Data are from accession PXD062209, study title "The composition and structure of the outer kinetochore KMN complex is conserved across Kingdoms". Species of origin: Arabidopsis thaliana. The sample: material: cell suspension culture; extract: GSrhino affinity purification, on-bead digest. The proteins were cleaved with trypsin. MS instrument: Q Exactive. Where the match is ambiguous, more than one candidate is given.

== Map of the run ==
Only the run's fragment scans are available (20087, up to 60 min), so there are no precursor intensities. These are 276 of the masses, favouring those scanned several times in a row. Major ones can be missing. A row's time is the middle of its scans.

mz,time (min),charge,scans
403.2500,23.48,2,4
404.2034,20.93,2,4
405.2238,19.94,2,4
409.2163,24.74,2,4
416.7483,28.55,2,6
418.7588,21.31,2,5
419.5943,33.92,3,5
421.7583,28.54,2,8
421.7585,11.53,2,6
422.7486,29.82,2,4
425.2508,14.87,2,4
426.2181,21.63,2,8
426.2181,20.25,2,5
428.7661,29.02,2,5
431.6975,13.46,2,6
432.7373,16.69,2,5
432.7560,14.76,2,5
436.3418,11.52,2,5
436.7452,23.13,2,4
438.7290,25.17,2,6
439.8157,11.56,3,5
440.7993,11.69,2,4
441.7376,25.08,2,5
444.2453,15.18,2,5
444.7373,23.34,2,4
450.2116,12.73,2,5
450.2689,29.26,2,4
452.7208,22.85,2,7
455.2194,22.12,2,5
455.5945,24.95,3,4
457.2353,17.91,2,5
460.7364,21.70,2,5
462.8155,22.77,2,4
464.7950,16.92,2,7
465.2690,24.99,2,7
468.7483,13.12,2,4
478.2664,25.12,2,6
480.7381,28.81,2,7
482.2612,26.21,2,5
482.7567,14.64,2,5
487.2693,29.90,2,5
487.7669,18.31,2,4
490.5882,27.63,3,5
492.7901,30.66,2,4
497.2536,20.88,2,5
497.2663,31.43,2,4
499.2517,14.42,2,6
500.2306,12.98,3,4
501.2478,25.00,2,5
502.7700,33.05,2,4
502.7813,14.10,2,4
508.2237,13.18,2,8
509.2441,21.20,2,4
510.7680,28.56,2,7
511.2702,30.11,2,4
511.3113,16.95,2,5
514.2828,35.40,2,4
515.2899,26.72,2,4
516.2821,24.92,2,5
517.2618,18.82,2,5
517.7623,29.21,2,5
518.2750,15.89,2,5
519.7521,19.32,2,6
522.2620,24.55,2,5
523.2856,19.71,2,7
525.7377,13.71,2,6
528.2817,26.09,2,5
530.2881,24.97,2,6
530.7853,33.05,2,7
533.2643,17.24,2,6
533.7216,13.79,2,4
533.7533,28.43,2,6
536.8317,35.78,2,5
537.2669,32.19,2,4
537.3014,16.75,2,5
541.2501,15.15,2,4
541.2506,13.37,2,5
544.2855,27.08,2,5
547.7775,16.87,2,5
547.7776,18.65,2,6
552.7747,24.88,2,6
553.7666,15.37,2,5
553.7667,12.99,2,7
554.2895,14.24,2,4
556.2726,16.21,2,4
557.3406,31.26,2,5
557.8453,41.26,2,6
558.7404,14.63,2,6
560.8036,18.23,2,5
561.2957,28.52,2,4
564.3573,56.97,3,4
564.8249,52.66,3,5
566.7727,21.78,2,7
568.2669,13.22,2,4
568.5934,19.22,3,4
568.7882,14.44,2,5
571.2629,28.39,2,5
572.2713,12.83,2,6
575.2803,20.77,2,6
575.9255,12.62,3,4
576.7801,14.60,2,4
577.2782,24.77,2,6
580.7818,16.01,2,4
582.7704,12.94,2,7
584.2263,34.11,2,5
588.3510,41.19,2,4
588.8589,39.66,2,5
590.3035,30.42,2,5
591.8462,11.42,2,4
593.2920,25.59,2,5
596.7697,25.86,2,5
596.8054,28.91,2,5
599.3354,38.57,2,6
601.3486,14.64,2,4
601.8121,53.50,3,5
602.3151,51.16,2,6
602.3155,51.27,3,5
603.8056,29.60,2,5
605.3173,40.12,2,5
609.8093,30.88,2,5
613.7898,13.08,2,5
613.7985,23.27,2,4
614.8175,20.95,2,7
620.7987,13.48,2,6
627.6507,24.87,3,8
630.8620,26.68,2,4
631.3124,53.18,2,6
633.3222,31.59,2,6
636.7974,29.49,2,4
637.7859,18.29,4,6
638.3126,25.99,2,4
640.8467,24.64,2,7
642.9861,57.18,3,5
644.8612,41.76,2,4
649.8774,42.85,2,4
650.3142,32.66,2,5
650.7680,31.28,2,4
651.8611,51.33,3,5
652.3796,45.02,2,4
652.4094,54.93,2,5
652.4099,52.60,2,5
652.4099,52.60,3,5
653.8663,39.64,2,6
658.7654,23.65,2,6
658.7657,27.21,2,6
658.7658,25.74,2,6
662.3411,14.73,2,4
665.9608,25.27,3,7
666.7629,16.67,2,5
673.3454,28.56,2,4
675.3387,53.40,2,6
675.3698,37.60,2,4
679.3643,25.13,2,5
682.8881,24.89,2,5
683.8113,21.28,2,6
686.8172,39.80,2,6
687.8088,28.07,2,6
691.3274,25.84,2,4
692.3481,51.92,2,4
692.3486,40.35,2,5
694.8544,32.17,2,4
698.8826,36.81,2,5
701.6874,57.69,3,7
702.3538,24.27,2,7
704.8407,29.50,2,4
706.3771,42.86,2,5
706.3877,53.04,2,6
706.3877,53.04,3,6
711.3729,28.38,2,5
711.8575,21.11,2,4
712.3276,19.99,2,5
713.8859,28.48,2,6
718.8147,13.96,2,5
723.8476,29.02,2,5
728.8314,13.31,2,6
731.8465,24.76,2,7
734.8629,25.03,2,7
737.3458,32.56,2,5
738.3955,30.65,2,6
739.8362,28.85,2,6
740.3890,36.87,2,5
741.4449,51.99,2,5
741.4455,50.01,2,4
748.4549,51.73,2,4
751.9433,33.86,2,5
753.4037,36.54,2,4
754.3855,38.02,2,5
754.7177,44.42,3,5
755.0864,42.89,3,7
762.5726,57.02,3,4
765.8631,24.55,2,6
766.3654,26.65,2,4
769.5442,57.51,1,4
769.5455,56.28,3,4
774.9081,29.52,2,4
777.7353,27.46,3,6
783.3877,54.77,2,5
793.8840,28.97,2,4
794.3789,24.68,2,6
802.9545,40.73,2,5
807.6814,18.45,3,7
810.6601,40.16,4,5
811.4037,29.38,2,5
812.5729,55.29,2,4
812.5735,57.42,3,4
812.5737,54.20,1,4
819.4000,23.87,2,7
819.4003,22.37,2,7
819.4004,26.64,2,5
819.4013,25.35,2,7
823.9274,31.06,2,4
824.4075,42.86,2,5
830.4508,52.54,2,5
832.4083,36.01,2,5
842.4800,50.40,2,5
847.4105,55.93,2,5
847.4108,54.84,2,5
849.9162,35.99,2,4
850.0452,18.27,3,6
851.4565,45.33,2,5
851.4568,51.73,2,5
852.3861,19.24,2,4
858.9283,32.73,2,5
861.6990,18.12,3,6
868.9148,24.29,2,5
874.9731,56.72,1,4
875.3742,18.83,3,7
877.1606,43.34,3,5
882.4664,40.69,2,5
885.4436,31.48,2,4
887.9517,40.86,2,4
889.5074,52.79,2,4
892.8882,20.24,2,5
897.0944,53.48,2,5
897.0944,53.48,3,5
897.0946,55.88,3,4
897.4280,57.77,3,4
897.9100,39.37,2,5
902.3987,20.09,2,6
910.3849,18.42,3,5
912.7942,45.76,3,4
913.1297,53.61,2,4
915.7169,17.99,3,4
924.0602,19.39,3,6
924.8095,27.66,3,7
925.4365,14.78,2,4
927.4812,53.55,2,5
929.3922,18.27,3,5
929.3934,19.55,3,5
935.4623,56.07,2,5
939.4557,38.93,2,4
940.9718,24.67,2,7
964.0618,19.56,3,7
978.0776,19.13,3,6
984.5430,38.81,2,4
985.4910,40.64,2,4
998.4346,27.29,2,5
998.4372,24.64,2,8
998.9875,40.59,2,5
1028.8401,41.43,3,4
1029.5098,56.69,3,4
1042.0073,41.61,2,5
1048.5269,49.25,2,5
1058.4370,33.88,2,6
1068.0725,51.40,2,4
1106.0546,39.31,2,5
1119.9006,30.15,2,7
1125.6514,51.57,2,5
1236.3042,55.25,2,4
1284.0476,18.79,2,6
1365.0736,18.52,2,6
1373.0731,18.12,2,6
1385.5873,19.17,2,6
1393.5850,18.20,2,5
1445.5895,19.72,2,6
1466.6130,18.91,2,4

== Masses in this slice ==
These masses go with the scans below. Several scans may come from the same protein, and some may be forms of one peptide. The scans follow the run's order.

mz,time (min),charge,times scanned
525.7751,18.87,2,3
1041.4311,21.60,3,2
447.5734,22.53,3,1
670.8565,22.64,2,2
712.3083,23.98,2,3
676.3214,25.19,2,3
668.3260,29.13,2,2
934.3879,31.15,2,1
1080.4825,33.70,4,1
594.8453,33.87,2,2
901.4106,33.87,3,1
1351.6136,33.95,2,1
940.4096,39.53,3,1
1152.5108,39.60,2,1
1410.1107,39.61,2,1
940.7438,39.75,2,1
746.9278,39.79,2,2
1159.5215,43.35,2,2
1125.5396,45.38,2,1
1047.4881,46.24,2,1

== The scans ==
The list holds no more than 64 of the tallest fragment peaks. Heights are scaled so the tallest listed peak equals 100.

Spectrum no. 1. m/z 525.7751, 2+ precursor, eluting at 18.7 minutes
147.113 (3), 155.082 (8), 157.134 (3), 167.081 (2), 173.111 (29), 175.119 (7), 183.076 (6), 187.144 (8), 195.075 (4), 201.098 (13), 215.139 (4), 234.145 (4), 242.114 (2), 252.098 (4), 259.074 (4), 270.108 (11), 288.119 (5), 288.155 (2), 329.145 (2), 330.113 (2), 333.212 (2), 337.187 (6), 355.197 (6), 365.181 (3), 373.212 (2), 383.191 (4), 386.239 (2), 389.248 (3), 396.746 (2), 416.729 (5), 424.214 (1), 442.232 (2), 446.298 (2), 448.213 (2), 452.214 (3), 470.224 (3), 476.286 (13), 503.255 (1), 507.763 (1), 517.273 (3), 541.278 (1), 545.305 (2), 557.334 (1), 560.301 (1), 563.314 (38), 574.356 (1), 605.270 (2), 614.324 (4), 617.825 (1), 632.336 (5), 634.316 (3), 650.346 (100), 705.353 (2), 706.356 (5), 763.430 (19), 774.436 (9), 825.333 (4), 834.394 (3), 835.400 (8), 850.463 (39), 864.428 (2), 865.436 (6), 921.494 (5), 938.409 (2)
Rank 1: EASLSSSTIR
Posterior probability: 99%
Lower-ranked matches: none close
Ion assignments:
| m/z | ion |
|---|---|
| 175.119 | y1 |
| 183.076 | b2-H2O |
| 270.108 | b3-H2O |
| 288.119 | b3 |
| 288.155 | int(SLS) |
| 373.212 | y7-H2O++ |
| 383.191 | b4-H2O |
| 389.248 | y3 |
| 416.729 | y8-H2O++ |
| 470.224 | b5-H2O |
| 476.286 | y4 |
| 545.305 | y5-H2O |
| 563.314 | y5 |
| 632.336 | y6-H2O |
| 650.346 | y6 |
| 763.430 | y7 |
| 850.463 | y8 |
| 921.494 | y9 |
Probably co-isolated: TLEASVSADR/2 at m/z 524.77, with b2 215.139, y4 448.213, y6 634.316, y7 705.353, y8 834.394

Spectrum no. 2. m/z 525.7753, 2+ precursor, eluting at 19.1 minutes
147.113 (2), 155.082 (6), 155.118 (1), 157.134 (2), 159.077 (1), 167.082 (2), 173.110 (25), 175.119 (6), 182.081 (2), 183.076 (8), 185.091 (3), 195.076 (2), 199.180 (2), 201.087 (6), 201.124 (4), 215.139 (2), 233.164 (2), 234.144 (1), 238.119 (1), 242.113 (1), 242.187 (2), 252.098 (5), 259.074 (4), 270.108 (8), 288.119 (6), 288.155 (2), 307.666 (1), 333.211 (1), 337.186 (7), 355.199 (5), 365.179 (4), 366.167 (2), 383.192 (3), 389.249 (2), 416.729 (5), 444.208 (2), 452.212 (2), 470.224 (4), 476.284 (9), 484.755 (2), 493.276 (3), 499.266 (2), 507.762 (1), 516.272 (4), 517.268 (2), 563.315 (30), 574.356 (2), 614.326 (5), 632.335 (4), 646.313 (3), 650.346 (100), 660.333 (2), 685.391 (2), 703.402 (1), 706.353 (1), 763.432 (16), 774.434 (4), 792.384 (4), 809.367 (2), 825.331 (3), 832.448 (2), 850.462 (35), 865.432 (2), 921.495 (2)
The same precursor as scan 1 and at about the same time. The peaks in common include that scan's y1, y3, y4, y5, y6, y7, y8 and y9.
Rank 1: EASLSSSTIR
Posterior probability: 99%
Lower-ranked matches: none close
Ion assignments:
| m/z | ion |
|---|---|
| 159.077 | int(AS) |
| 175.119 | y1 |
| 183.076 | b2-H2O |
| 201.087 | b2 |
| 201.124 | int(SL) |
| 215.139 | int(TI) |
| 270.108 | b3-H2O |
| 288.119 | b3 |
| 288.155 | int(SLS) |
| 383.192 | b4-H2O |
| 389.249 | y3 |
| 416.729 | y8-H2O++ |
| 470.224 | b5-H2O |
| 476.284 | y4 |
| 517.268 | precursor-NH3++ |
| 563.315 | y5 |
| 632.335 | y6-H2O |
| 650.346 | y6 |
| 763.432 | y7 |
| 832.448 | y8-H2O |
| 850.462 | y8 |
| 921.495 | y9 |

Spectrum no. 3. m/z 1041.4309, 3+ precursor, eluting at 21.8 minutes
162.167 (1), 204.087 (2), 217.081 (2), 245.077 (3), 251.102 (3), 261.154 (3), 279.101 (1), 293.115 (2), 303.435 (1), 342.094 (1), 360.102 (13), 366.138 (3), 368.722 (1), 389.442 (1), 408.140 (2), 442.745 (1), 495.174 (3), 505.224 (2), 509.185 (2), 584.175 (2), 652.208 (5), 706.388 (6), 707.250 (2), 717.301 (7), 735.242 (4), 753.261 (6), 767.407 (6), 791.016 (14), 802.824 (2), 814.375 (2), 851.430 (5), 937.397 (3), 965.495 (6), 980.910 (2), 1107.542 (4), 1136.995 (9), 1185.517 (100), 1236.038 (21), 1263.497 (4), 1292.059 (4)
Rank 1: DEDYETPPNTSAAKPQN[+0.9840]GGDTSEPDEDNK
Posterior probability: 85%
Lower-ranked matches: anything else [15%]
Ion assignments:
| m/z | ion |
|---|---|
| 217.081 | a2 |
| 245.077 | b2 |
| 261.154 | y2 |
| 293.115 | int(YE) |
| 342.094 | b3-H2O |
| 360.102 | b3 |
| 408.140 | int(EDY) |
| 505.224 | y4 |
| 509.185 | int(DYET) |
| 652.208 | b5 |
| 717.301 | y6 |
| 735.242 | b6-H2O |
| 753.261 | b6 |
| 937.397 | y18++ |
| 980.910 | y19++ |
| 1136.995 | y22++ |
| 1185.517 | y23++ |
| 1236.038 | y24++ |
| 1263.497 | y12 |
| 1292.059 | y25-NH3++ |

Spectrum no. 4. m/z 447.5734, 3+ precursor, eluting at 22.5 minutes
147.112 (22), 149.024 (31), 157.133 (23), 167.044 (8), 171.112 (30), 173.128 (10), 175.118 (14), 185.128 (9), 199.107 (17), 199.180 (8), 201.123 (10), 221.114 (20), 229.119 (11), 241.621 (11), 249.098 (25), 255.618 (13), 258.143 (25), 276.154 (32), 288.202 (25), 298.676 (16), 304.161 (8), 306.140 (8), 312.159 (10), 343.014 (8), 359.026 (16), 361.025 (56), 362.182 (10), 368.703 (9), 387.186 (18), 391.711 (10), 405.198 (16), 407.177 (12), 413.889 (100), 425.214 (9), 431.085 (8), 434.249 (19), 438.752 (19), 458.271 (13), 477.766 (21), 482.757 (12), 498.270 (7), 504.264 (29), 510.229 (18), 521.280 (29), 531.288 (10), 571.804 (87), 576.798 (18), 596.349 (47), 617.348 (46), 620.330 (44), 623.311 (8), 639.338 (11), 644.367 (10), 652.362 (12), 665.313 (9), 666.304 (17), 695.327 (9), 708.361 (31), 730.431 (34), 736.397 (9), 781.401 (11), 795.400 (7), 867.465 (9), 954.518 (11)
Rank 1: TPTSSHLLVEEK
Posterior probability: 99%
Lower-ranked matches: none close
Ion assignments:
| m/z | ion |
|---|---|
| 147.112 | y1 |
| 171.112 | a2 |
| 199.107 | b2 |
| 258.143 | y2-H2O |
| 276.154 | y2 |
| 306.140 | b6++ |
| 387.186 | b4 |
| 405.198 | y3 |
| 413.889 | y11+++ |
| 425.214 | int(SSHL) |
| 434.249 | y7++ |
| 477.766 | y8++ |
| 504.264 | y4 |
| 510.229 | int(PTSSH) |
| 521.280 | y9++ |
| 571.804 | y10++ |
| 617.348 | y5 |
| 620.330 | y11++ |
| 623.311 | int(PTSSHL) |
| 730.431 | y6 |
| 954.518 | y8 |

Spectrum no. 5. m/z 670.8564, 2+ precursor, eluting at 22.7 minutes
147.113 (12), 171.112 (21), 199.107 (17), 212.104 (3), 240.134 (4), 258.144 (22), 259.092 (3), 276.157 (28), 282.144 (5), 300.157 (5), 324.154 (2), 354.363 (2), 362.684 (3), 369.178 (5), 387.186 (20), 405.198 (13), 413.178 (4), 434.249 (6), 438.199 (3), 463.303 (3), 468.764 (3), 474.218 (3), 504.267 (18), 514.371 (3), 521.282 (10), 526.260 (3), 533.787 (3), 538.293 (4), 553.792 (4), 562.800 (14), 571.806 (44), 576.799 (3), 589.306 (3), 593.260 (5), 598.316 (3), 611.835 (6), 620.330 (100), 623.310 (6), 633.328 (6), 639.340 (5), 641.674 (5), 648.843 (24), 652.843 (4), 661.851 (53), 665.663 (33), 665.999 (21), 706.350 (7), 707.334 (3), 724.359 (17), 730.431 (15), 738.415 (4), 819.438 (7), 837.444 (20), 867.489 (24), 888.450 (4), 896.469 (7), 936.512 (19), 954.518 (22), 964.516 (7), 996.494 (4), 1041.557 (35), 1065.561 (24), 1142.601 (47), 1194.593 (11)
The same neutral mass as scan 4, at another charge and at about the same time. Shared peaks include scan 4's y3, y4, y6, y7++, y8, y9++, y10++ and y11++.
Rank 1: TPTSSHLLVEEK
Posterior probability: 99%
Lower-ranked matches: none close
Ion assignments:
| m/z | ion |
|---|---|
| 147.113 | y1 |
| 171.112 | a2 |
| 199.107 | b2 |
| 258.144 | y2-H2O |
| 259.092 | int(EE) |
| 276.157 | y2 |
| 282.144 | b3-H2O |
| 300.157 | b3 |
| 362.684 | b7++ |
| 369.178 | b4-H2O |
| 387.186 | b4 |
| 405.198 | y3 |
| 413.178 | int(TSSH) |
| 434.249 | y7++ |
| 463.303 | int(HLLV) |
| 468.764 | b9++ |
| 474.218 | b5 |
| 504.267 | y4 |
| 521.282 | y9++ |
| 562.800 | y10-H2O++ |
| 571.806 | y10++ |
| 593.260 | b6-H2O |
| 620.330 | y11++ |
| 623.310 | int(PTSSHL) |
| 661.851 | precursor-H2O++ |
| 706.350 | b7-H2O |
| 724.359 | b7 |
| 730.431 | y6 |
| 819.438 | b8-H2O |
| 837.444 | b8 |
| 867.489 | y7 |
| 936.512 | b9 |
| 954.518 | y8 |
| 1041.557 | y9 |
| 1065.561 | b10 |
| 1142.601 | y10 |
| 1194.593 | b11 |

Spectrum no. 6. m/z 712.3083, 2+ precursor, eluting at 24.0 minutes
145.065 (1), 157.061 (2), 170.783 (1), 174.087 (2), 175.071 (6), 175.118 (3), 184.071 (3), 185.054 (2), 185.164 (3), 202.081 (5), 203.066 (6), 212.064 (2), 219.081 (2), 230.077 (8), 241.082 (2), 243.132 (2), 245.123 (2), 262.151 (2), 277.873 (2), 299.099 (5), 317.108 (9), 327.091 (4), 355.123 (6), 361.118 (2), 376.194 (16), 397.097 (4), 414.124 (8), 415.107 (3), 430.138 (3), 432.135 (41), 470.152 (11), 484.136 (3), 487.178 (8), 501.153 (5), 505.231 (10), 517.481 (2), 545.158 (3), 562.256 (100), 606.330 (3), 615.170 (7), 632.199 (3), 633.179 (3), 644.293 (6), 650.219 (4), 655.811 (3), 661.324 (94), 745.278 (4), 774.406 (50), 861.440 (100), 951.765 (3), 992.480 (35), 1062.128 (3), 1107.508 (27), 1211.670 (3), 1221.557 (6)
Rank 1: DSNDMSIVGENSR
Posterior probability: 99%
Lower-ranked matches: none close
Ion assignments:
| m/z | ion |
|---|---|
| 174.087 | int(SN-CO) |
| 175.071 | a2 |
| 175.118 | y1 |
| 184.071 | int(SN-H2O) |
| 185.054 | b2-H2O |
| 202.081 | int(SN) |
| 203.066 | b2 |
| 219.081 | int(MS) |
| 230.077 | int(ND) |
| 245.123 | y2-NH3 |
| 262.151 | y2 |
| 299.099 | b3-H2O |
| 317.108 | b3 |
| 361.118 | int(NDM) |
| 376.194 | y3 |
| 414.124 | b4-H2O |
| 415.107 | b4-NH3 |
| 432.135 | b4 |
| 505.231 | y4 |
| 562.256 | y5 |
| 632.199 | b6-H2O |
| 633.179 | b6-NH3 |
| 644.293 | y6-NH3 |
| 661.324 | y6 |
| 745.278 | b7-H2O |
| 774.406 | y7 |
| 861.440 | y8 |
| 992.480 | y9 |
| 1107.508 | y10 |
| 1221.557 | y11 |

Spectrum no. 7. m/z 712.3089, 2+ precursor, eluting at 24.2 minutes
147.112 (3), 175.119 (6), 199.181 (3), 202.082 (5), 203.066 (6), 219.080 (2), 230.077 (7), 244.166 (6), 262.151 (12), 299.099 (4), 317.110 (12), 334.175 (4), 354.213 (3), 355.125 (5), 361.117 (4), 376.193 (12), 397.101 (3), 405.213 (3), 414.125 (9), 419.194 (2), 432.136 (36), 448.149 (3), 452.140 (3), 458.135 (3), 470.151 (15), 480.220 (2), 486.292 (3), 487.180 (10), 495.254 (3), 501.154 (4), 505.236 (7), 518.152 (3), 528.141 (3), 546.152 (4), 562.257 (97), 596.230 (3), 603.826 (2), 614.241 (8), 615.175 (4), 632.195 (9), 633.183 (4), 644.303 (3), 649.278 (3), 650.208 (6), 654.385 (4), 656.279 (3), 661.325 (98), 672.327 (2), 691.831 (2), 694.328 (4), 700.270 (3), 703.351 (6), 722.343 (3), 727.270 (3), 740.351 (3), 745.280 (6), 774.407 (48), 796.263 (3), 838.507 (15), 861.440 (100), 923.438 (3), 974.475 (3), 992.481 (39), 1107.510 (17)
Same precursor as scan 6 and at about the same time. Shared peaks include scan 6's y3, y4, y5, y6, y7, y8, y9 and y10.
Rank 1: DSNDMSIVGENSR
Posterior probability: 99%
Lower-ranked matches: none close
Ion assignments:
| m/z | ion |
|---|---|
| 175.119 | y1 |
| 202.082 | int(SN) |
| 203.066 | b2 |
| 219.080 | int(MS) |
| 230.077 | int(ND) |
| 262.151 | y2 |
| 299.099 | b3-H2O |
| 317.110 | b3 |
| 361.117 | int(NDM) |
| 376.193 | y3 |
| 414.125 | b4-H2O |
| 432.136 | b4 |
| 448.149 | int(SNDM) |
| 505.236 | y4 |
| 546.152 | b5-NH3 |
| 562.257 | y5 |
| 632.195 | b6-H2O |
| 633.183 | b6-NH3 |
| 644.303 | y6-NH3 |
| 650.208 | b6 |
| 661.325 | y6 |
| 745.280 | b7-H2O |
| 774.407 | y7 |
| 861.440 | y8 |
| 974.475 | y9-H2O |
| 992.481 | y9 |
| 1107.510 | y10 |

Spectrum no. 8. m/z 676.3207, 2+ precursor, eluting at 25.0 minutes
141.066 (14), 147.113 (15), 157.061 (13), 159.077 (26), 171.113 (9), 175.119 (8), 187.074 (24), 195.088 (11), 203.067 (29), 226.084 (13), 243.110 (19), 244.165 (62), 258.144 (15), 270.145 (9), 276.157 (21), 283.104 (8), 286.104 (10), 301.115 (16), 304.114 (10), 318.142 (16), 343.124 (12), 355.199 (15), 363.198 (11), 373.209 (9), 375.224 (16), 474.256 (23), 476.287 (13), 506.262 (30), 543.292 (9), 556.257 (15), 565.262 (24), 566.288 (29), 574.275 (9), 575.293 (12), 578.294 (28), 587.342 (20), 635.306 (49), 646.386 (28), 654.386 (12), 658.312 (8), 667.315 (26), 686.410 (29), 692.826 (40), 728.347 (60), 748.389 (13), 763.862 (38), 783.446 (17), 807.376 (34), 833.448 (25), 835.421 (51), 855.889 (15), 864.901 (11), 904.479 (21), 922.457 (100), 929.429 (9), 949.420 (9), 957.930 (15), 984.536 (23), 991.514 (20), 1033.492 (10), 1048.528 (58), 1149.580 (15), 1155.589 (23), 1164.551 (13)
Rank 1: SDTGSAM[+15.9949]VLTEPK
Posterior probability: 99%
Lower-ranked matches: none close
Ion assignments:
| m/z | ion |
|---|---|
| 147.113 | y1 |
| 203.067 | b2 |
| 244.165 | y2 |
| 286.104 | b3-H2O |
| 304.114 | b3 |
| 343.124 | b4-H2O |
| 355.199 | y3-H2O |
| 373.209 | y3 |
| 474.256 | y4 |
| 543.292 | y11-CH4SO++ |
| 566.288 | y11-H2O++ |
| 575.293 | y11++ |
| 587.342 | y5 |
| 667.315 | precursor-H2O++ |
| 686.410 | y6 |
| 833.448 | y7 |
| 904.479 | y8 |
| 984.536 | y10-CH4SO |
| 991.514 | y9 |
| 1048.528 | y10 |
| 1149.580 | y11 |

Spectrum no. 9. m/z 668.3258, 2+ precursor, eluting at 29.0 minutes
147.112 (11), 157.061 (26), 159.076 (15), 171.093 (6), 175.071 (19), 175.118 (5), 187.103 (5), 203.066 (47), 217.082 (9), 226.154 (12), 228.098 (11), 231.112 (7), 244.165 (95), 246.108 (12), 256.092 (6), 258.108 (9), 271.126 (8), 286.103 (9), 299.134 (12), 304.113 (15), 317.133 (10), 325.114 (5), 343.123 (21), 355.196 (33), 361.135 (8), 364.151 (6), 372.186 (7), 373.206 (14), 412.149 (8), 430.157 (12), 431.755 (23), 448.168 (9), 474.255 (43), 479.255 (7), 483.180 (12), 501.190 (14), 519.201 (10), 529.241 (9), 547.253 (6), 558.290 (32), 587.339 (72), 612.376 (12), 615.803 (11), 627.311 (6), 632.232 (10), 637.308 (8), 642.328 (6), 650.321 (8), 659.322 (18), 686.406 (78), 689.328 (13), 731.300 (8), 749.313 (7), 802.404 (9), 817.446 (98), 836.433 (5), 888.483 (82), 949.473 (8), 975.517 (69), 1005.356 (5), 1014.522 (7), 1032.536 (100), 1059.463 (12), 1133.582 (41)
Relative to scan 8, this peptide measures about 15.99 Da lighter. The peaks in common include that scan's b2, b3, y1, y2, y3, y4, y5 and y6. Shifted by that mass: that scan's y7 to 817.446, y8 to 888.483, y9 to 975.517, y10 to 1032.536, y11 to 1133.582.
Rank 1: SDTGSAMVLTEPK
Posterior probability: 99%
Lower-ranked matches: none close
Ion assignments:
| m/z | ion |
|---|---|
| 147.112 | y1 |
| 159.076 | int(TG) |
| 175.071 | a2 |
| 203.066 | b2 |
| 217.082 | int(DT) |
| 226.154 | y2-H2O |
| 228.098 | int(TGS-H2O) |
| 244.165 | y2 |
| 246.108 | int(TGS) |
| 286.103 | b3-H2O |
| 304.113 | b3 |
| 343.123 | b4-H2O |
| 355.196 | y3-H2O |
| 361.135 | b4 |
| 373.206 | y3 |
| 430.157 | b5-H2O |
| 448.168 | b5 |
| 474.255 | y4 |
| 479.255 | y9-H2O++ |
| 501.190 | b6-H2O |
| 519.201 | b6 |
| 558.290 | y11-H2O++ |
| 587.339 | y5 |
| 615.803 | y12-H2O++ |
| 632.232 | b7-H2O |
| 659.322 | precursor-H2O++ |
| 686.406 | y6 |
| 731.300 | b8-H2O |
| 749.313 | b8 |
| 817.446 | y7 |
| 888.483 | y8 |
| 975.517 | y9 |
| 1014.522 | y10-H2O |
| 1032.536 | y10 |
| 1133.582 | y11 |

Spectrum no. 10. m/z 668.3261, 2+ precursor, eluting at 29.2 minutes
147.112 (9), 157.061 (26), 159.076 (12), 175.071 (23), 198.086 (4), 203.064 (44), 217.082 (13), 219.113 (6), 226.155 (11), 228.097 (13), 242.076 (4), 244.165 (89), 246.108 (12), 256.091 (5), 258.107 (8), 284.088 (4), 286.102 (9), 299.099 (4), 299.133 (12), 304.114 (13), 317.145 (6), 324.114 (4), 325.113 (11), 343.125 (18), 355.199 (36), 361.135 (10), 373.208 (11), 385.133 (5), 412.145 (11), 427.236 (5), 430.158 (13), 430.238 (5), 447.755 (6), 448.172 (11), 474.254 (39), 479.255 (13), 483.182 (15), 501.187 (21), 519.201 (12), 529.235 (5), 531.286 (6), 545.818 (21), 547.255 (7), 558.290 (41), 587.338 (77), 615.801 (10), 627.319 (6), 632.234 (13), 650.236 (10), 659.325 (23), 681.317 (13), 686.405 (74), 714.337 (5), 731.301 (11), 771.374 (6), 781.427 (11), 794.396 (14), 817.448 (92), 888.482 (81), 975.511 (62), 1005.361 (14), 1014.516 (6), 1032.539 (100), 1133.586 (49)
The same precursor as scan 9 and at about the same time. The peaks in common include scan 9's y4, y5, y6, y7, y8, y9, y10 and y11.
Rank 1: SDTGSAMVLTEPK
Posterior probability: 99%
Lower-ranked matches: none close
Ion assignments:
| m/z | ion |
|---|---|
| 147.112 | y1 |
| 159.076 | int(TG) |
| 175.071 | a2 |
| 203.064 | b2 |
| 217.082 | int(DT) |
| 226.155 | y2-H2O |
| 228.097 | int(TGS-H2O) |
| 244.165 | y2 |
| 246.108 | int(TGS) |
| 286.102 | b3-H2O |
| 304.114 | b3 |
| 317.145 | int(TGSA) |
| 343.125 | b4-H2O |
| 355.199 | y3-H2O |
| 361.135 | b4 |
| 373.208 | y3 |
| 430.158 | b5-H2O |
| 448.172 | b5 |
| 474.254 | y4 |
| 479.255 | y9-H2O++ |
| 501.187 | b6-H2O |
| 519.201 | b6 |
| 558.290 | y11-H2O++ |
| 587.338 | y5 |
| 615.801 | y12-H2O++ |
| 632.234 | b7-H2O |
| 650.236 | b7 |
| 659.325 | precursor-H2O++ |
| 686.405 | y6 |
| 731.301 | b8-H2O |
| 817.448 | y7 |
| 888.482 | y8 |
| 975.511 | y9 |
| 1014.516 | y10-H2O |
| 1032.539 | y10 |
| 1133.586 | y11 |

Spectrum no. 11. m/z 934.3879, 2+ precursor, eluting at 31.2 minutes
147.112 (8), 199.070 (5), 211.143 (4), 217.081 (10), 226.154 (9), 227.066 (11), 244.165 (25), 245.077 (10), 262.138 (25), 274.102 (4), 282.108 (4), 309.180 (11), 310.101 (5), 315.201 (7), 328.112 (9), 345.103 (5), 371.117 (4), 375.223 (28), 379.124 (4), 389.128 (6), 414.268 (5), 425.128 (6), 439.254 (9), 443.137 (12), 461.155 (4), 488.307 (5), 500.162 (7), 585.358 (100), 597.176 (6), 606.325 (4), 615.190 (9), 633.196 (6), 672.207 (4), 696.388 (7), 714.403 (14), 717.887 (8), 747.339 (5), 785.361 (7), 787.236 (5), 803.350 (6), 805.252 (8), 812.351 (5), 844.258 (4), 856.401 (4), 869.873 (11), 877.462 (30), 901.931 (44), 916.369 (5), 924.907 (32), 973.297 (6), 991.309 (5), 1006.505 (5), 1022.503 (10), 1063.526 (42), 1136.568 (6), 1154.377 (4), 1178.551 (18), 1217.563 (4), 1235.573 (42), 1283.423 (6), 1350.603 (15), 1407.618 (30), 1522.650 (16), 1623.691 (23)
Rank 1: EDTDGDGDGEYEPILDK
Posterior probability: 99%
Lower-ranked matches: none close
Ion assignments:
| m/z | ion |
|---|---|
| 147.112 | y1 |
| 211.143 | int(PI) |
| 217.081 | a2 |
| 227.066 | b2-H2O |
| 245.077 | b2 |
| 262.138 | y2 |
| 274.102 | int(TDG) |
| 328.112 | b3-H2O |
| 345.103 | int(DGDG) |
| 375.223 | y3 |
| 389.128 | int(DTDG) |
| 439.254 | int(PILD) |
| 443.137 | b4-H2O |
| 461.155 | b4 |
| 488.307 | y4 |
| 500.162 | b5-H2O |
| 585.358 | y5 |
| 615.190 | b6-H2O |
| 633.196 | b6 |
| 672.207 | b7-H2O |
| 696.388 | y6-H2O |
| 714.403 | y6 |
| 787.236 | b8-H2O |
| 803.350 | y15-H2O++ |
| 805.252 | b8 |
| 812.351 | y15++ |
| 844.258 | b9-H2O |
| 869.873 | y16++ |
| 877.462 | y7 |
| 973.297 | b10-H2O |
| 991.309 | b10 |
| 1006.505 | y8 |
| 1063.526 | y9 |
| 1154.377 | b11 |
| 1178.551 | y10 |
| 1217.563 | y11-H2O |
| 1235.573 | y11 |
| 1283.423 | b12 |
| 1350.603 | y12 |
| 1407.618 | y13 |
| 1522.650 | y14 |
| 1623.691 | y15 |

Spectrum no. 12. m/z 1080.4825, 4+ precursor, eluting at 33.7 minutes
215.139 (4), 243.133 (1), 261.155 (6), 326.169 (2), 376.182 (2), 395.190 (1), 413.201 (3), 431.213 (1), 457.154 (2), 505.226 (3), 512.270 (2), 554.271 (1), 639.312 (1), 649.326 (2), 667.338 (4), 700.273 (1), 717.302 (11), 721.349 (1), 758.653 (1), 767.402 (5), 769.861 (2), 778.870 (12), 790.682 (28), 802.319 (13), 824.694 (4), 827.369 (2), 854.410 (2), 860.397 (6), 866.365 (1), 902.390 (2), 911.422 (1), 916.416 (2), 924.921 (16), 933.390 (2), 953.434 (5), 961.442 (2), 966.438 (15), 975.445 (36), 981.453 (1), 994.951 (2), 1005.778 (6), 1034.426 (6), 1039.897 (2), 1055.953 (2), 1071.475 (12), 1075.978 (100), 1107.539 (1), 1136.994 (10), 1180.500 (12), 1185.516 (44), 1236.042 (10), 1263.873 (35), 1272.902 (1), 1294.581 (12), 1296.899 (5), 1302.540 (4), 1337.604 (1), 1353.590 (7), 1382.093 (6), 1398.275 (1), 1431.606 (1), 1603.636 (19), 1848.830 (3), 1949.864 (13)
Relative to scan 3, the neutral mass is about 1196.63 Da heavier. The peaks in common include scan 3's y2, y4, y6, y22++, y23++ and y24++. Moved by the same mass: that scan's b5 to 1848.830 (b15 here), b6 to 1949.864 (b16 here).
Rank 1: EITSVHIFNRDEDYETPPNTSAAKPQN[+0.9840]GGDTSEPDEDNK
Posterior probability: 98%
Lower-ranked matches: none close
Ion assignments:
| m/z | ion |
|---|---|
| 215.139 | a2 |
| 243.133 | b2 |
| 261.155 | y2 |
| 326.169 | b3-H2O |
| 376.182 | y3 |
| 413.201 | b4-H2O |
| 431.213 | b4 |
| 457.154 | int(PDED) |
| 505.226 | y4 |
| 512.270 | b5-H2O |
| 649.326 | b6-H2O |
| 667.338 | b6 |
| 700.273 | y6-NH3 |
| 717.302 | y6 |
| 721.349 | b12++ |
| 769.861 | b13-H2O++ |
| 778.870 | b13++ |
| 790.682 | y23+++ |
| 802.319 | y15++ |
| 860.397 | b14++ |
| 866.365 | y16++ |
| 916.416 | b15-NH3++ |
| 924.921 | b15++ |
| 966.438 | b16-H2O++ |
| 975.445 | b16++ |
| 1034.426 | y9 |
| 1075.978 | precursor-H2O++++ |
| 1136.994 | y22++ |
| 1180.500 | y32+++ |
| 1185.516 | y23++ |
| 1236.042 | y24++ |
| 1263.873 | y34+++ |
| 1294.581 | b23++ |
| 1296.899 | y35+++ |
| 1353.590 | b37+++ |
| 1382.093 | y26++ |
| 1603.636 | y15 |
| 1848.830 | b15 |
| 1949.864 | b16 |

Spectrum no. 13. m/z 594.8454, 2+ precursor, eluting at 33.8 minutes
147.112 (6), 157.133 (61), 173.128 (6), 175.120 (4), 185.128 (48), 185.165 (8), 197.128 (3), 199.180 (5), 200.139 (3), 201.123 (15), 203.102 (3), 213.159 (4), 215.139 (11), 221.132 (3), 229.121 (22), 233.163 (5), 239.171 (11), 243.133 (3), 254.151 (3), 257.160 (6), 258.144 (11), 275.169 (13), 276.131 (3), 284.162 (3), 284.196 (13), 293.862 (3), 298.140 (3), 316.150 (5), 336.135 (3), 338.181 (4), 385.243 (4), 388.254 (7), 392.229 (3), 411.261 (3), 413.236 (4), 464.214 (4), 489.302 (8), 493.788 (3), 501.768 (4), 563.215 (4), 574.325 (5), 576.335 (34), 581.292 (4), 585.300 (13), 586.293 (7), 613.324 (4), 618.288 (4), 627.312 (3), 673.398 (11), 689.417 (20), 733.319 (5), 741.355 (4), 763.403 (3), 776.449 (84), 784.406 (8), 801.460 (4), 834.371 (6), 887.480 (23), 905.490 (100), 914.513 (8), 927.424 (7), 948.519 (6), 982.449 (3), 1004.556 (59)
Rank 1: ALVESLSTIQK
Posterior probability: 99%
Lower-ranked matches: none close
Ion assignments:
| m/z | ion |
|---|---|
| 147.112 | y1 |
| 157.133 | a2 |
| 173.128 | int(SL-CO) |
| 185.128 | b2 |
| 185.165 | int(LV-CO) |
| 197.128 | int(TI-H2O) |
| 201.123 | int(SL) |
| 213.159 | int(LV) |
| 215.139 | int(TI) |
| 257.160 | y2-H2O |
| 258.144 | y2-NH3 |
| 275.169 | y2 |
| 284.196 | b3 |
| 298.140 | int(VES-H2O) |
| 316.150 | int(VES) |
| 385.243 | a4 |
| 388.254 | y3 |
| 413.236 | b4 |
| 489.302 | y4 |
| 576.335 | y5 |
| 689.417 | y6 |
| 776.449 | y7 |
| 887.480 | y8-H2O |
| 905.490 | y8 |
| 914.513 | b9 |
| 1004.556 | y9 |

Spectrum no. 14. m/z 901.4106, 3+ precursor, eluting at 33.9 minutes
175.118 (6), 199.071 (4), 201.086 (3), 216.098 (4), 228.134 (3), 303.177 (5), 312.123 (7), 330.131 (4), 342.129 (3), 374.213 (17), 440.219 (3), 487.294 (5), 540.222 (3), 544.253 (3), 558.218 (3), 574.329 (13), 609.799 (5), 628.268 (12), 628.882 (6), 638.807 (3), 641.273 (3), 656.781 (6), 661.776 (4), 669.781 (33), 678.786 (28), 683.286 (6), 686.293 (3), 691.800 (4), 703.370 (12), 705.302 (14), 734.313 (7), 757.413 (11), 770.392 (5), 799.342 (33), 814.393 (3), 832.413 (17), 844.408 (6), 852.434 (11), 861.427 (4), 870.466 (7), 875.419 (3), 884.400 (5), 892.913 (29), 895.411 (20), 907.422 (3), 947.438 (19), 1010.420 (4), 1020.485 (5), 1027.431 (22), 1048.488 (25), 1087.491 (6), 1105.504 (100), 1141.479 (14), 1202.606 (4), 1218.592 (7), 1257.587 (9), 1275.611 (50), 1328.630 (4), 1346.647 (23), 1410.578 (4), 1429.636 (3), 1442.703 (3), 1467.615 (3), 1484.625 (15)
Rank 1: [+42.0106]-ASEKPEDPMNNTAGIGTDEESIAQR
Posterior probability: 99%
Lower-ranked matches: none close
Ion assignments:
| m/z | ion |
|---|---|
| 175.118 | y1 |
| 201.086 | b2 |
| 216.098 | int(NT) |
| 228.134 | int(GIG) |
| 303.177 | y2 |
| 330.131 | b3 |
| 342.129 | int(PED) |
| 374.213 | y3 |
| 487.294 | y4 |
| 544.253 | y10-H2O++ |
| 574.329 | y5 |
| 609.799 | y11++ |
| 628.268 | b11++ |
| 669.781 | b12-H2O++ |
| 678.786 | b12++ |
| 703.370 | y6 |
| 705.302 | b13-H2O++ |
| 799.342 | b7 |
| 814.393 | y7-H2O |
| 832.413 | y7 |
| 895.411 | precursor-H2O+++ |
| 947.438 | y8 |
| 1010.420 | b9-NH3 |
| 1027.431 | b9 |
| 1048.488 | y9 |
| 1087.491 | y10-H2O |
| 1105.504 | y10 |
| 1141.479 | b10 |
| 1218.592 | y11 |
| 1257.587 | y12-H2O |
| 1275.611 | y12 |
| 1328.630 | y13-H2O |
| 1346.647 | y13 |
| 1410.578 | b13-NH3 |
| 1484.625 | b14 |

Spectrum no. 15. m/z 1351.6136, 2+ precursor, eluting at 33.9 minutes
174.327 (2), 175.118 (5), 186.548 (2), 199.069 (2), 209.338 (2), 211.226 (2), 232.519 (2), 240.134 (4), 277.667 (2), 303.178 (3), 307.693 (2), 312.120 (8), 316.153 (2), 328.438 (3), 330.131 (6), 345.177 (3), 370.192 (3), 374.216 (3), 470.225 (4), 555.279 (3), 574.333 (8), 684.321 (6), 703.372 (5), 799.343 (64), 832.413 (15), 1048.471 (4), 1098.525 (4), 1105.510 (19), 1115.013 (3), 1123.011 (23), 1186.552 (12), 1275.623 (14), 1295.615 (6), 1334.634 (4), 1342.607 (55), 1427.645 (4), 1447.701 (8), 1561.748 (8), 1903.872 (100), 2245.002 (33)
The same neutral mass as scan 14, at another charge and at about the same time. The peaks in common include that scan's y2, y3, y5, y6, y7, y9, y10 and y12.
Rank 1: [+42.0106]-ASEKPEDPMNNTAGIGTDEESIAQR
Posterior probability: 99%
Lower-ranked matches: none close
Ion assignments:
| m/z | ion |
|---|---|
| 175.118 | y1 |
| 303.178 | y2 |
| 312.120 | b3-H2O |
| 330.131 | b3 |
| 345.177 | int(SEK) |
| 374.216 | y3 |
| 470.225 | int(KPED) |
| 555.279 | b5 |
| 574.333 | y5 |
| 684.321 | b6 |
| 703.372 | y6 |
| 799.343 | b7 |
| 832.413 | y7 |
| 1048.471 | y9 |
| 1105.510 | y10 |
| 1123.011 | y21++ |
| 1275.623 | y12 |
| 1342.607 | precursor-H2O++ |
| 1447.701 | y14 |
| 1561.748 | y15 |
| 1903.872 | y18 |
| 2245.002 | y21 |

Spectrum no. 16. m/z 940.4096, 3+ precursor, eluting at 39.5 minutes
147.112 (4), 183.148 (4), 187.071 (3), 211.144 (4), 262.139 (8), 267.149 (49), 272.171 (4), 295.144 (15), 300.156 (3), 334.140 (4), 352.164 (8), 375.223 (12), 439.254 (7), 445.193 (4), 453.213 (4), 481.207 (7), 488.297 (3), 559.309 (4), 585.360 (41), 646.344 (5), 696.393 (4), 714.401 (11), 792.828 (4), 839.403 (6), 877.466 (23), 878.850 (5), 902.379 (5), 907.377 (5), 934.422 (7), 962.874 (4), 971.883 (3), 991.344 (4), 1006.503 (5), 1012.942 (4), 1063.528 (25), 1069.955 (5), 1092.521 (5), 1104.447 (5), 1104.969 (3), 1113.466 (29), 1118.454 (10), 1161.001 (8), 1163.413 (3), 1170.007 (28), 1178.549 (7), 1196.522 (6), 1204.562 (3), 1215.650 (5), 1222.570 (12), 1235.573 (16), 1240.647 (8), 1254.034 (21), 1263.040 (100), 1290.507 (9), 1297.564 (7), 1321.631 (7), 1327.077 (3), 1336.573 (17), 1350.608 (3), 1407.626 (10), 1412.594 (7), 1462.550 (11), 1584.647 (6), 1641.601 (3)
Relative to scan 11, this peptide measures about 951.45 Da heavier. Shared peaks include scan 11's y6, y7, y8, y9, y10, y11, y12 and y13. Shifted by that mass: scan 11's b2 to 1196.522 (b10 here), b4 to 1412.594 (b12 here), b6 to 1584.647 (b14 here).
Rank 1: FFGELSDREDTDGDGDGEYEPILDK
Posterior probability: 99%
Lower-ranked matches: none close
Ion assignments:
| m/z | ion |
|---|---|
| 147.112 | y1 |
| 183.148 | int(PI-CO) |
| 187.071 | int(GE) |
| 211.144 | int(PI) |
| 262.139 | y2 |
| 267.149 | a2 |
| 295.144 | b2 |
| 300.156 | int(GEL) |
| 334.140 | int(FGE) |
| 352.164 | b3 |
| 375.223 | y3 |
| 439.254 | int(PILD) |
| 453.213 | a4 |
| 481.207 | b4 |
| 585.360 | y5 |
| 696.393 | y6-H2O |
| 714.401 | y6 |
| 792.828 | b14++ |
| 877.466 | y7 |
| 878.850 | b16++ |
| 962.874 | b18-H2O++ |
| 971.883 | b18++ |
| 1006.503 | y8 |
| 1063.528 | y9 |
| 1069.955 | y19++ |
| 1113.466 | y20++ |
| 1161.001 | y21-H2O++ |
| 1170.007 | y21++ |
| 1178.549 | y10 |
| 1196.522 | b10 |
| 1235.573 | y11 |
| 1254.034 | y23-H2O++ |
| 1263.040 | y23++ |
| 1297.564 | b11 |
| 1336.573 | y24++ |
| 1350.608 | y12 |
| 1407.626 | y13 |
| 1412.594 | b12 |
| 1584.647 | b14 |
Probably co-isolated: LSEDLVETDMVSPDISK/2 at m/z 939.46, with b4 445.193, y5 559.309, y6 646.344, y10 1092.521

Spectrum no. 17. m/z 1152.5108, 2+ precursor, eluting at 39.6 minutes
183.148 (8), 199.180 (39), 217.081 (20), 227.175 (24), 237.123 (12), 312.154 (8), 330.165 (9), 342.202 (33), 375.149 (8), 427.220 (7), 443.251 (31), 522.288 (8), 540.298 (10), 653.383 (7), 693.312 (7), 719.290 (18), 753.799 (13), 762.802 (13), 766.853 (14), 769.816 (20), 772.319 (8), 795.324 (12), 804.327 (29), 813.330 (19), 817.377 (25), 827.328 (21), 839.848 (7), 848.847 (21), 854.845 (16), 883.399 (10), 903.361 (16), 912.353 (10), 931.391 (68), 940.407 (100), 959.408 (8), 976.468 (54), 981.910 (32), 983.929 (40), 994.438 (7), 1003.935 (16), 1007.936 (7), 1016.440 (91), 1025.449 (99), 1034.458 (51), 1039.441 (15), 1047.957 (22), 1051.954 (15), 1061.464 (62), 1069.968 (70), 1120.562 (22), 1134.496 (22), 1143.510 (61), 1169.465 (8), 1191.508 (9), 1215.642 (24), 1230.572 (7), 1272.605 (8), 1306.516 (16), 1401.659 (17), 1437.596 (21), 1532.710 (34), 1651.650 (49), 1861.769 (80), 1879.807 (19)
Rank 1: LLDTPISEEHHEMTMDSTAF
Posterior probability: 99%
Lower-ranked matches: none close
Ion assignments:
| m/z | ion |
|---|---|
| 199.180 | a2 |
| 217.081 | int(DT) |
| 227.175 | b2 |
| 237.123 | y2 |
| 312.154 | int(LDT-H2O) |
| 330.165 | int(LDT) |
| 342.202 | b3 |
| 375.149 | int(DSTA) |
| 427.220 | int(LDTP) |
| 443.251 | b4 |
| 522.288 | b5-H2O |
| 540.298 | b5 |
| 653.383 | b6 |
| 766.853 | b13++ |
| 772.319 | y7 |
| 817.377 | b14++ |
| 903.361 | y8 |
| 931.391 | y16++ |
| 940.407 | b16++ |
| 981.910 | y17++ |
| 983.929 | b17++ |
| 1025.449 | b18-H2O++ |
| 1034.458 | b18++ |
| 1039.441 | y18++ |
| 1069.968 | b19++ |
| 1143.510 | precursor-H2O++ |
| 1169.465 | y10 |
| 1272.605 | b11 |
| 1306.516 | y11 |
| 1401.659 | b12 |
| 1532.710 | b13 |
| 1651.650 | y14 |
| 1861.769 | y16 |
| 1879.807 | b16 |

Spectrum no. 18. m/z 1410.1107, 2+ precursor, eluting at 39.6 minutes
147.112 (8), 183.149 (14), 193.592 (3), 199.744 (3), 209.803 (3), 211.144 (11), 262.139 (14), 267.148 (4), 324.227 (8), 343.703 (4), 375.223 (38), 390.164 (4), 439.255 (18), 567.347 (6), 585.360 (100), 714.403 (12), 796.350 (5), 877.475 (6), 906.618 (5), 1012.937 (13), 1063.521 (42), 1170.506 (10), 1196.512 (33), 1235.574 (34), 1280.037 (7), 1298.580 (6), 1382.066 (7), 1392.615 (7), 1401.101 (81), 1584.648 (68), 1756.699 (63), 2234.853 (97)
The same neutral mass as scan 16, in a different charge state and at about the same time. The peaks in common include that scan's y1, y2, y3, y5, y6, y7, y9 and y11.
Rank 1: FFGELSDREDTDGDGDGEYEPILDK
Posterior probability: 90%
Lower-ranked matches: none close
Ion assignments:
| m/z | ion |
|---|---|
| 147.112 | y1 |
| 183.149 | int(PI-CO) |
| 211.144 | int(PI) |
| 262.139 | y2 |
| 267.148 | a2 |
| 324.227 | int(PIL) |
| 375.223 | y3 |
| 390.164 | int(YEP) |
| 439.255 | int(PILD) |
| 567.347 | y5-H2O |
| 585.360 | y5 |
| 714.403 | y6 |
| 796.350 | b7 |
| 877.475 | y7 |
| 1063.521 | y9 |
| 1196.512 | b10 |
| 1235.574 | y11 |
| 1401.101 | precursor-H2O++ |
| 1584.648 | b14 |
| 1756.699 | b16 |
| 2234.853 | b20 |

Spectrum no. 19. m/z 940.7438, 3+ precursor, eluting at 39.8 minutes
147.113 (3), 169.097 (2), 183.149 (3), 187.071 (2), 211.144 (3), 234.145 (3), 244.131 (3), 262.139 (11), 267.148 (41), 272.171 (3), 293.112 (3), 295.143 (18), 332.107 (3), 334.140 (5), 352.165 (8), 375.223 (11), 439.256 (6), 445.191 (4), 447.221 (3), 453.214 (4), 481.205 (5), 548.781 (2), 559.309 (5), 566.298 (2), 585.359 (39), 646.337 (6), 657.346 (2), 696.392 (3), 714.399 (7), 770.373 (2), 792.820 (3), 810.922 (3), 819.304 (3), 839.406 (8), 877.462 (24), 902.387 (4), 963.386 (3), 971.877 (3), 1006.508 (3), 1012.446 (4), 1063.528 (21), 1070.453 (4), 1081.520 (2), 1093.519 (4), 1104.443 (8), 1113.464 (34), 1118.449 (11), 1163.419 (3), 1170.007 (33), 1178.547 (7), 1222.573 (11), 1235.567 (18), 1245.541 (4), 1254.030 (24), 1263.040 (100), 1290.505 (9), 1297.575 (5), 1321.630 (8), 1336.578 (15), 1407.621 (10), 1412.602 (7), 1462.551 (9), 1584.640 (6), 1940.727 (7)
Rank 1: FFGELSDREDTDGDGDGEYEPILDK with an M+1 precursor
Posterior probability: 99%
Lower-ranked matches: none close
Ion assignments:
| m/z | ion |
|---|---|
| 147.113 | y1 |
| 183.149 | int(PI-CO) |
| 187.071 | int(GE) |
| 211.144 | int(PI) |
| 244.131 | y2-H2O |
| 262.139 | y2 |
| 267.148 | a2 |
| 293.112 | int(EY) |
| 295.143 | b2 |
| 332.107 | int(DTD) |
| 334.140 | int(FGE) |
| 352.165 | b3 |
| 375.223 | y3 |
| 439.256 | int(PILD) |
| 445.191 | int(ELSD) |
| 447.221 | int(FGEL) |
| 453.214 | a4 |
| 481.205 | b4 |
| 585.359 | y5 |
| 696.392 | y6-H2O |
| 714.399 | y6 |
| 792.820 | b14++ |
| 877.462 | y7 |
| 971.877 | b18++ |
| 1006.508 | y8 |
| 1012.446 | y18++ |
| 1063.528 | y9 |
| 1113.464 | y20++ |
| 1170.007 | y21++ |
| 1178.547 | y10 |
| 1235.567 | y11 |
| 1254.030 | y23-H2O++ |
| 1263.040 | y23++ |
| 1297.575 | b11 |
| 1336.578 | y24++ |
| 1407.621 | y13 |
| 1412.602 | b12 |
| 1584.640 | b14 |

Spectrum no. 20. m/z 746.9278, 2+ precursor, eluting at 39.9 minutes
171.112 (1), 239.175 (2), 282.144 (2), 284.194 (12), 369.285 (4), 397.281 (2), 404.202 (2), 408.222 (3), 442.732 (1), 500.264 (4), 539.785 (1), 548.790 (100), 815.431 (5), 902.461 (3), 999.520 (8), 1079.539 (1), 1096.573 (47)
Rank 1: LGLIPPSPGSALSQR
Posterior probability: 90%
Lower-ranked matches: none close
Ion assignments:
| m/z | ion |
|---|---|
| 171.112 | b2 |
| 282.144 | int(PPS) |
| 284.194 | b3 |
| 369.285 | a4 |
| 397.281 | b4 |
| 408.222 | y8++ |
| 442.732 | y9-H2O++ |
| 500.264 | y10++ |
| 539.785 | y11-H2O++ |
| 548.790 | y11++ |
| 815.431 | y8 |
| 902.461 | y9 |
| 999.520 | y10 |
| 1079.539 | y11-NH3 |
| 1096.573 | y11 |

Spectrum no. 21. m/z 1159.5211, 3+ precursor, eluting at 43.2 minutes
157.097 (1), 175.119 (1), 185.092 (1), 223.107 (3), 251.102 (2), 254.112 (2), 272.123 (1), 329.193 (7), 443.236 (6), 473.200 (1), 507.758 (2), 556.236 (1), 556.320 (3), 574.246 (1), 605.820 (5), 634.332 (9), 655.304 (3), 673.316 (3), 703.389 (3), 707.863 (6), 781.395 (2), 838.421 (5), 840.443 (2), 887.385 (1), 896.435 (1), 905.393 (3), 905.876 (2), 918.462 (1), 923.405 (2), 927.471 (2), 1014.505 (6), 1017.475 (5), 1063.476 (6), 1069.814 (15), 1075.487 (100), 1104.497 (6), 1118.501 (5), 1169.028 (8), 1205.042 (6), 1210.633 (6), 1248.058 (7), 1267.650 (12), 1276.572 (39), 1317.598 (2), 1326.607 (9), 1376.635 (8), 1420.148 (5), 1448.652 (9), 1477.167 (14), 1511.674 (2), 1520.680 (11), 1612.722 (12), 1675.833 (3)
Rank 1: YSPSSGGSTVGSATSDNEDNFFGPVSSHFINPGR with an M+2 precursor
Posterior probability: 99%
Lower-ranked matches: none close
Ion assignments:
| m/z | ion |
|---|---|
| 157.097 | int(VG) |
| 175.119 | y1 |
| 185.092 | int(SP) |
| 223.107 | a2 |
| 251.102 | b2 |
| 254.112 | int(SPS-H2O) |
| 272.123 | int(SPS) |
| 329.193 | y3 |
| 443.236 | y4 |
| 473.200 | int(PSSGGS) |
| 507.758 | y9++ |
| 556.320 | y5 |
| 605.820 | y11++ |
| 634.332 | y12++ |
| 703.389 | y6 |
| 707.863 | y13++ |
| 781.395 | y14++ |
| 838.421 | y15++ |
| 840.443 | y7 |
| 905.393 | b10-H2O |
| 923.405 | b10 |
| 927.471 | y8 |
| 1014.505 | y9 |
| 1017.475 | y18++ |
| 1075.487 | y32+++ |
| 1104.497 | y33+++ |
| 1118.501 | y20++ |
| 1169.028 | y21++ |
| 1210.633 | y11 |
| 1248.058 | y23++ |
| 1267.650 | y12 |
| 1276.572 | y24++ |
| 1317.598 | y25-NH3++ |
| 1376.635 | y26++ |
| 1420.148 | y27++ |
| 1448.652 | y28++ |
| 1477.167 | y29++ |
| 1511.674 | y30-H2O++ |
| 1520.680 | y30++ |
| 1612.722 | y32++ |
| 1675.833 | y15 |

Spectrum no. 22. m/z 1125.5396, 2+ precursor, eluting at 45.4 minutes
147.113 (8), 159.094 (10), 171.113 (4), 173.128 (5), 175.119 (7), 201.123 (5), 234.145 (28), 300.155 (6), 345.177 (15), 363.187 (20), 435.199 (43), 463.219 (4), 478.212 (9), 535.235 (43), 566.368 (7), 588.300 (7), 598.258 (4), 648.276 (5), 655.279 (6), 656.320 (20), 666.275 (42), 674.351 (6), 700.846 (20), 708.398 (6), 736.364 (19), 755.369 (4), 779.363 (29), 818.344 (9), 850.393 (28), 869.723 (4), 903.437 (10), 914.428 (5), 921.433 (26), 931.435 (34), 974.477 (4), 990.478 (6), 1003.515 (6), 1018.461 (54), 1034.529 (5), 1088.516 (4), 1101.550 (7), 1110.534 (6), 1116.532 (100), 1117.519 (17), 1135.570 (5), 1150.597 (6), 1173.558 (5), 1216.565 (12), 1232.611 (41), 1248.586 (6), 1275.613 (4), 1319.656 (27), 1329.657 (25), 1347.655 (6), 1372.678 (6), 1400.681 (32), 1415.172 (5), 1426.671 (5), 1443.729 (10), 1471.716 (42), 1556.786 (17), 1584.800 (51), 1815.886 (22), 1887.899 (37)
Rank 1: RYDYGYLSPTLAALMGDESK
Posterior probability: 99%
Lower-ranked matches: none close
Ion assignments:
| m/z | ion |
|---|---|
| 147.113 | y1 |
| 173.128 | int(LS-CO) |
| 201.123 | int(LS) |
| 234.145 | y2 |
| 345.177 | y3-H2O |
| 363.187 | y3 |
| 435.199 | b3 |
| 478.212 | y4 |
| 535.235 | y5 |
| 598.258 | b4 |
| 648.276 | y6-H2O |
| 655.279 | b5 |
| 656.320 | b11-H2O++ |
| 666.275 | y6 |
| 700.846 | b12++ |
| 736.364 | b13++ |
| 779.363 | y7 |
| 818.344 | b6 |
| 850.393 | y8 |
| 903.437 | y9-H2O |
| 921.433 | y9 |
| 931.435 | b7 |
| 1018.461 | b8 |
| 1034.529 | y10 |
| 1116.532 | precursor-H2O++ |
| 1135.570 | y11 |
| 1216.565 | b10 |
| 1232.611 | y12 |
| 1319.656 | y13 |
| 1329.657 | b11 |
| 1400.681 | b12 |
| 1443.729 | a13 |
| 1471.716 | b13 |
| 1584.800 | b14 |
| 1815.886 | y17 |
| 1887.899 | b17 |

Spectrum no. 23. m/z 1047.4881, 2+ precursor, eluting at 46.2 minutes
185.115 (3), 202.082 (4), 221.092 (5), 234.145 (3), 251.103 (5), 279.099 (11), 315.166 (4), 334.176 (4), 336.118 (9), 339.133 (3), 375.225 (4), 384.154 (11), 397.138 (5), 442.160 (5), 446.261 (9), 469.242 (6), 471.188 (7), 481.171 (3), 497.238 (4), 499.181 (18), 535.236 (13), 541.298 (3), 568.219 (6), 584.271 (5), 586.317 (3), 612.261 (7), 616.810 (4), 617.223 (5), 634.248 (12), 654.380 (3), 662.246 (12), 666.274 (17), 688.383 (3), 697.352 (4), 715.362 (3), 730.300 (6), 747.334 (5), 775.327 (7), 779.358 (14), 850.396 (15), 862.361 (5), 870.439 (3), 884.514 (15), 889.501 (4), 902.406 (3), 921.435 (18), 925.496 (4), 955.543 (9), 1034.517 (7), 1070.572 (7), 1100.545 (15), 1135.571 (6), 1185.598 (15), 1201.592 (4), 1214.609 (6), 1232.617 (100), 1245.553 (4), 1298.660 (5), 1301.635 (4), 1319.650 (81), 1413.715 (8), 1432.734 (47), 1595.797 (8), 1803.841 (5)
Against scan 22, this peptide measures about 156.10 Da lighter. The peaks in common include that scan's y6, y7, y8, y9, y10, y11, y12 and y13. Moved by the same mass: that scan's b3 to 279.099 (b2 here), b4 to 442.160 (b3 here), b5 to 499.181 (b4 here), b6 to 662.246 (b5 here), b7 to 775.327 (b6 here).
Rank 1: YDYGYLSPTLAALMGDESK
Posterior probability: 99%
Lower-ranked matches: none close
Ion assignments:
| m/z | ion |
|---|---|
| 221.092 | int(YG) |
| 234.145 | y2 |
| 251.103 | a2 |
| 279.099 | b2 |
| 334.176 | int(GYL) |
| 336.118 | int(DYG) |
| 384.154 | int(YGY) |
| 442.160 | b3 |
| 471.188 | a4 |
| 481.171 | b4-H2O |
| 497.238 | int(YGYL) |
| 499.181 | b4 |
| 535.236 | y5 |
| 616.810 | y12++ |
| 634.248 | a5 |
| 662.246 | b5 |
| 666.274 | y6 |
| 747.334 | a6 |
| 775.327 | b6 |
| 779.358 | y7 |
| 850.396 | y8 |
| 862.361 | b7 |
| 921.435 | y9 |
| 1034.517 | y10 |
| 1135.571 | y11 |
| 1214.609 | y12-H2O |
| 1232.617 | y12 |
| 1301.635 | y13-H2O |
| 1319.650 | y13 |
| 1432.734 | y14 |
| 1595.797 | y15 |

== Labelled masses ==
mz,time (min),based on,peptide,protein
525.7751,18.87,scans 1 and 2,EASLSSSTIR,Knl1 C-terminal RWD domain-containing protein (A0A5S9WX27)
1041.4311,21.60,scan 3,DEDYETPPNTSAAKPQN[+0.9840]GGDTSEPDEDNK,Knl1 C-terminal RWD domain-containing protein (A0A5S9WX27)
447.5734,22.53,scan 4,TPTSSHLLVEEK,Knl1 C-terminal RWD domain-containing protein (A0A5S9WX27)
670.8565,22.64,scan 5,TPTSSHLLVEEK,Knl1 C-terminal RWD domain-containing protein (A0A5S9WX27)
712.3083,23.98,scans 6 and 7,DSNDMSIVGENSR,a variant or close relative of Knl1 C-terminal RWD domain-containing protein (A0A5S9WX27)
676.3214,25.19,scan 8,SDTGSAM[+15.9949]VLTEPK,Knl1 C-terminal RWD domain-containing protein (A0A5S9WX27)
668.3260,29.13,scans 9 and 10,SDTGSAMVLTEPK,Knl1 C-terminal RWD domain-containing protein (A0A5S9WX27)
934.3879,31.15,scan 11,EDTDGDGDGEYEPILDK,Knl1 C-terminal RWD domain-containing protein (A0A5S9WX27)
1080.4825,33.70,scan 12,EITSVHIFNRDEDYETPPNTSAAKPQN[+0.9840]GGDTSEPDEDNK,Knl1 C-terminal RWD domain-containing protein (A0A5S9WX27)
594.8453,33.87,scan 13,ALVESLSTIQK,Knl1 C-terminal RWD domain-containing protein (A0A5S9WX27)
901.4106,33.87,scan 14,[+42.0106]-ASEKPEDPMNNTAGIGTDEESIAQR,Knl1 C-terminal RWD domain-containing protein (A0A5S9WX27)
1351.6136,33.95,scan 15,[+42.0106]-ASEKPEDPMNNTAGIGTDEESIAQR,Knl1 C-terminal RWD domain-containing protein (A0A5S9WX27)
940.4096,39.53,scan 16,FFGELSDREDTDGDGDGEYEPILDK,Knl1 C-terminal RWD domain-containing protein (A0A5S9WX27)
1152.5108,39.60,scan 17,LLDTPISEEHHEMTMDSTAF,Knl1 C-terminal RWD domain-containing protein (A0A5S9WX27)
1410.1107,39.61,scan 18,FFGELSDREDTDGDGDGEYEPILDK,Knl1 C-terminal RWD domain-containing protein (A0A5S9WX27)
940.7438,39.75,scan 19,FFGELSDREDTDGDGDGEYEPILDK with an M+1 precursor,Knl1 C-terminal RWD domain-containing protein (A0A5S9WX27)
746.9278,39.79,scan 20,LGLIPPSPGSALSQR,Knl1 C-terminal RWD domain-containing protein (A0A5S9WX27)
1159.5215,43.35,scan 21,YSPSSGGSTVGSATSDNEDNFFGPVSSHFINPGR with an M+2 precursor,Knl1 C-terminal RWD domain-containing protein (A0A5S9WX27)
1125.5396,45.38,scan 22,RYDYGYLSPTLAALMGDESK,Knl1 C-terminal RWD domain-containing protein (A0A5S9WX27)
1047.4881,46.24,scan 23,YDYGYLSPTLAALMGDESK,Knl1 C-terminal RWD domain-containing protein (A0A5S9WX27)

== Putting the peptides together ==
- Scans 1, 2, 3, 4, 5, 6, 7, 8, 9, 10, 11, 12, 13, 14, 15, 16, 17, 18, 19, 20, 21, 22 and 23: 15 peptides of Knl1 C-terminal RWD domain-containing protein (C24_LOCUS7345, A0A5S9WX27) or of its close relatives.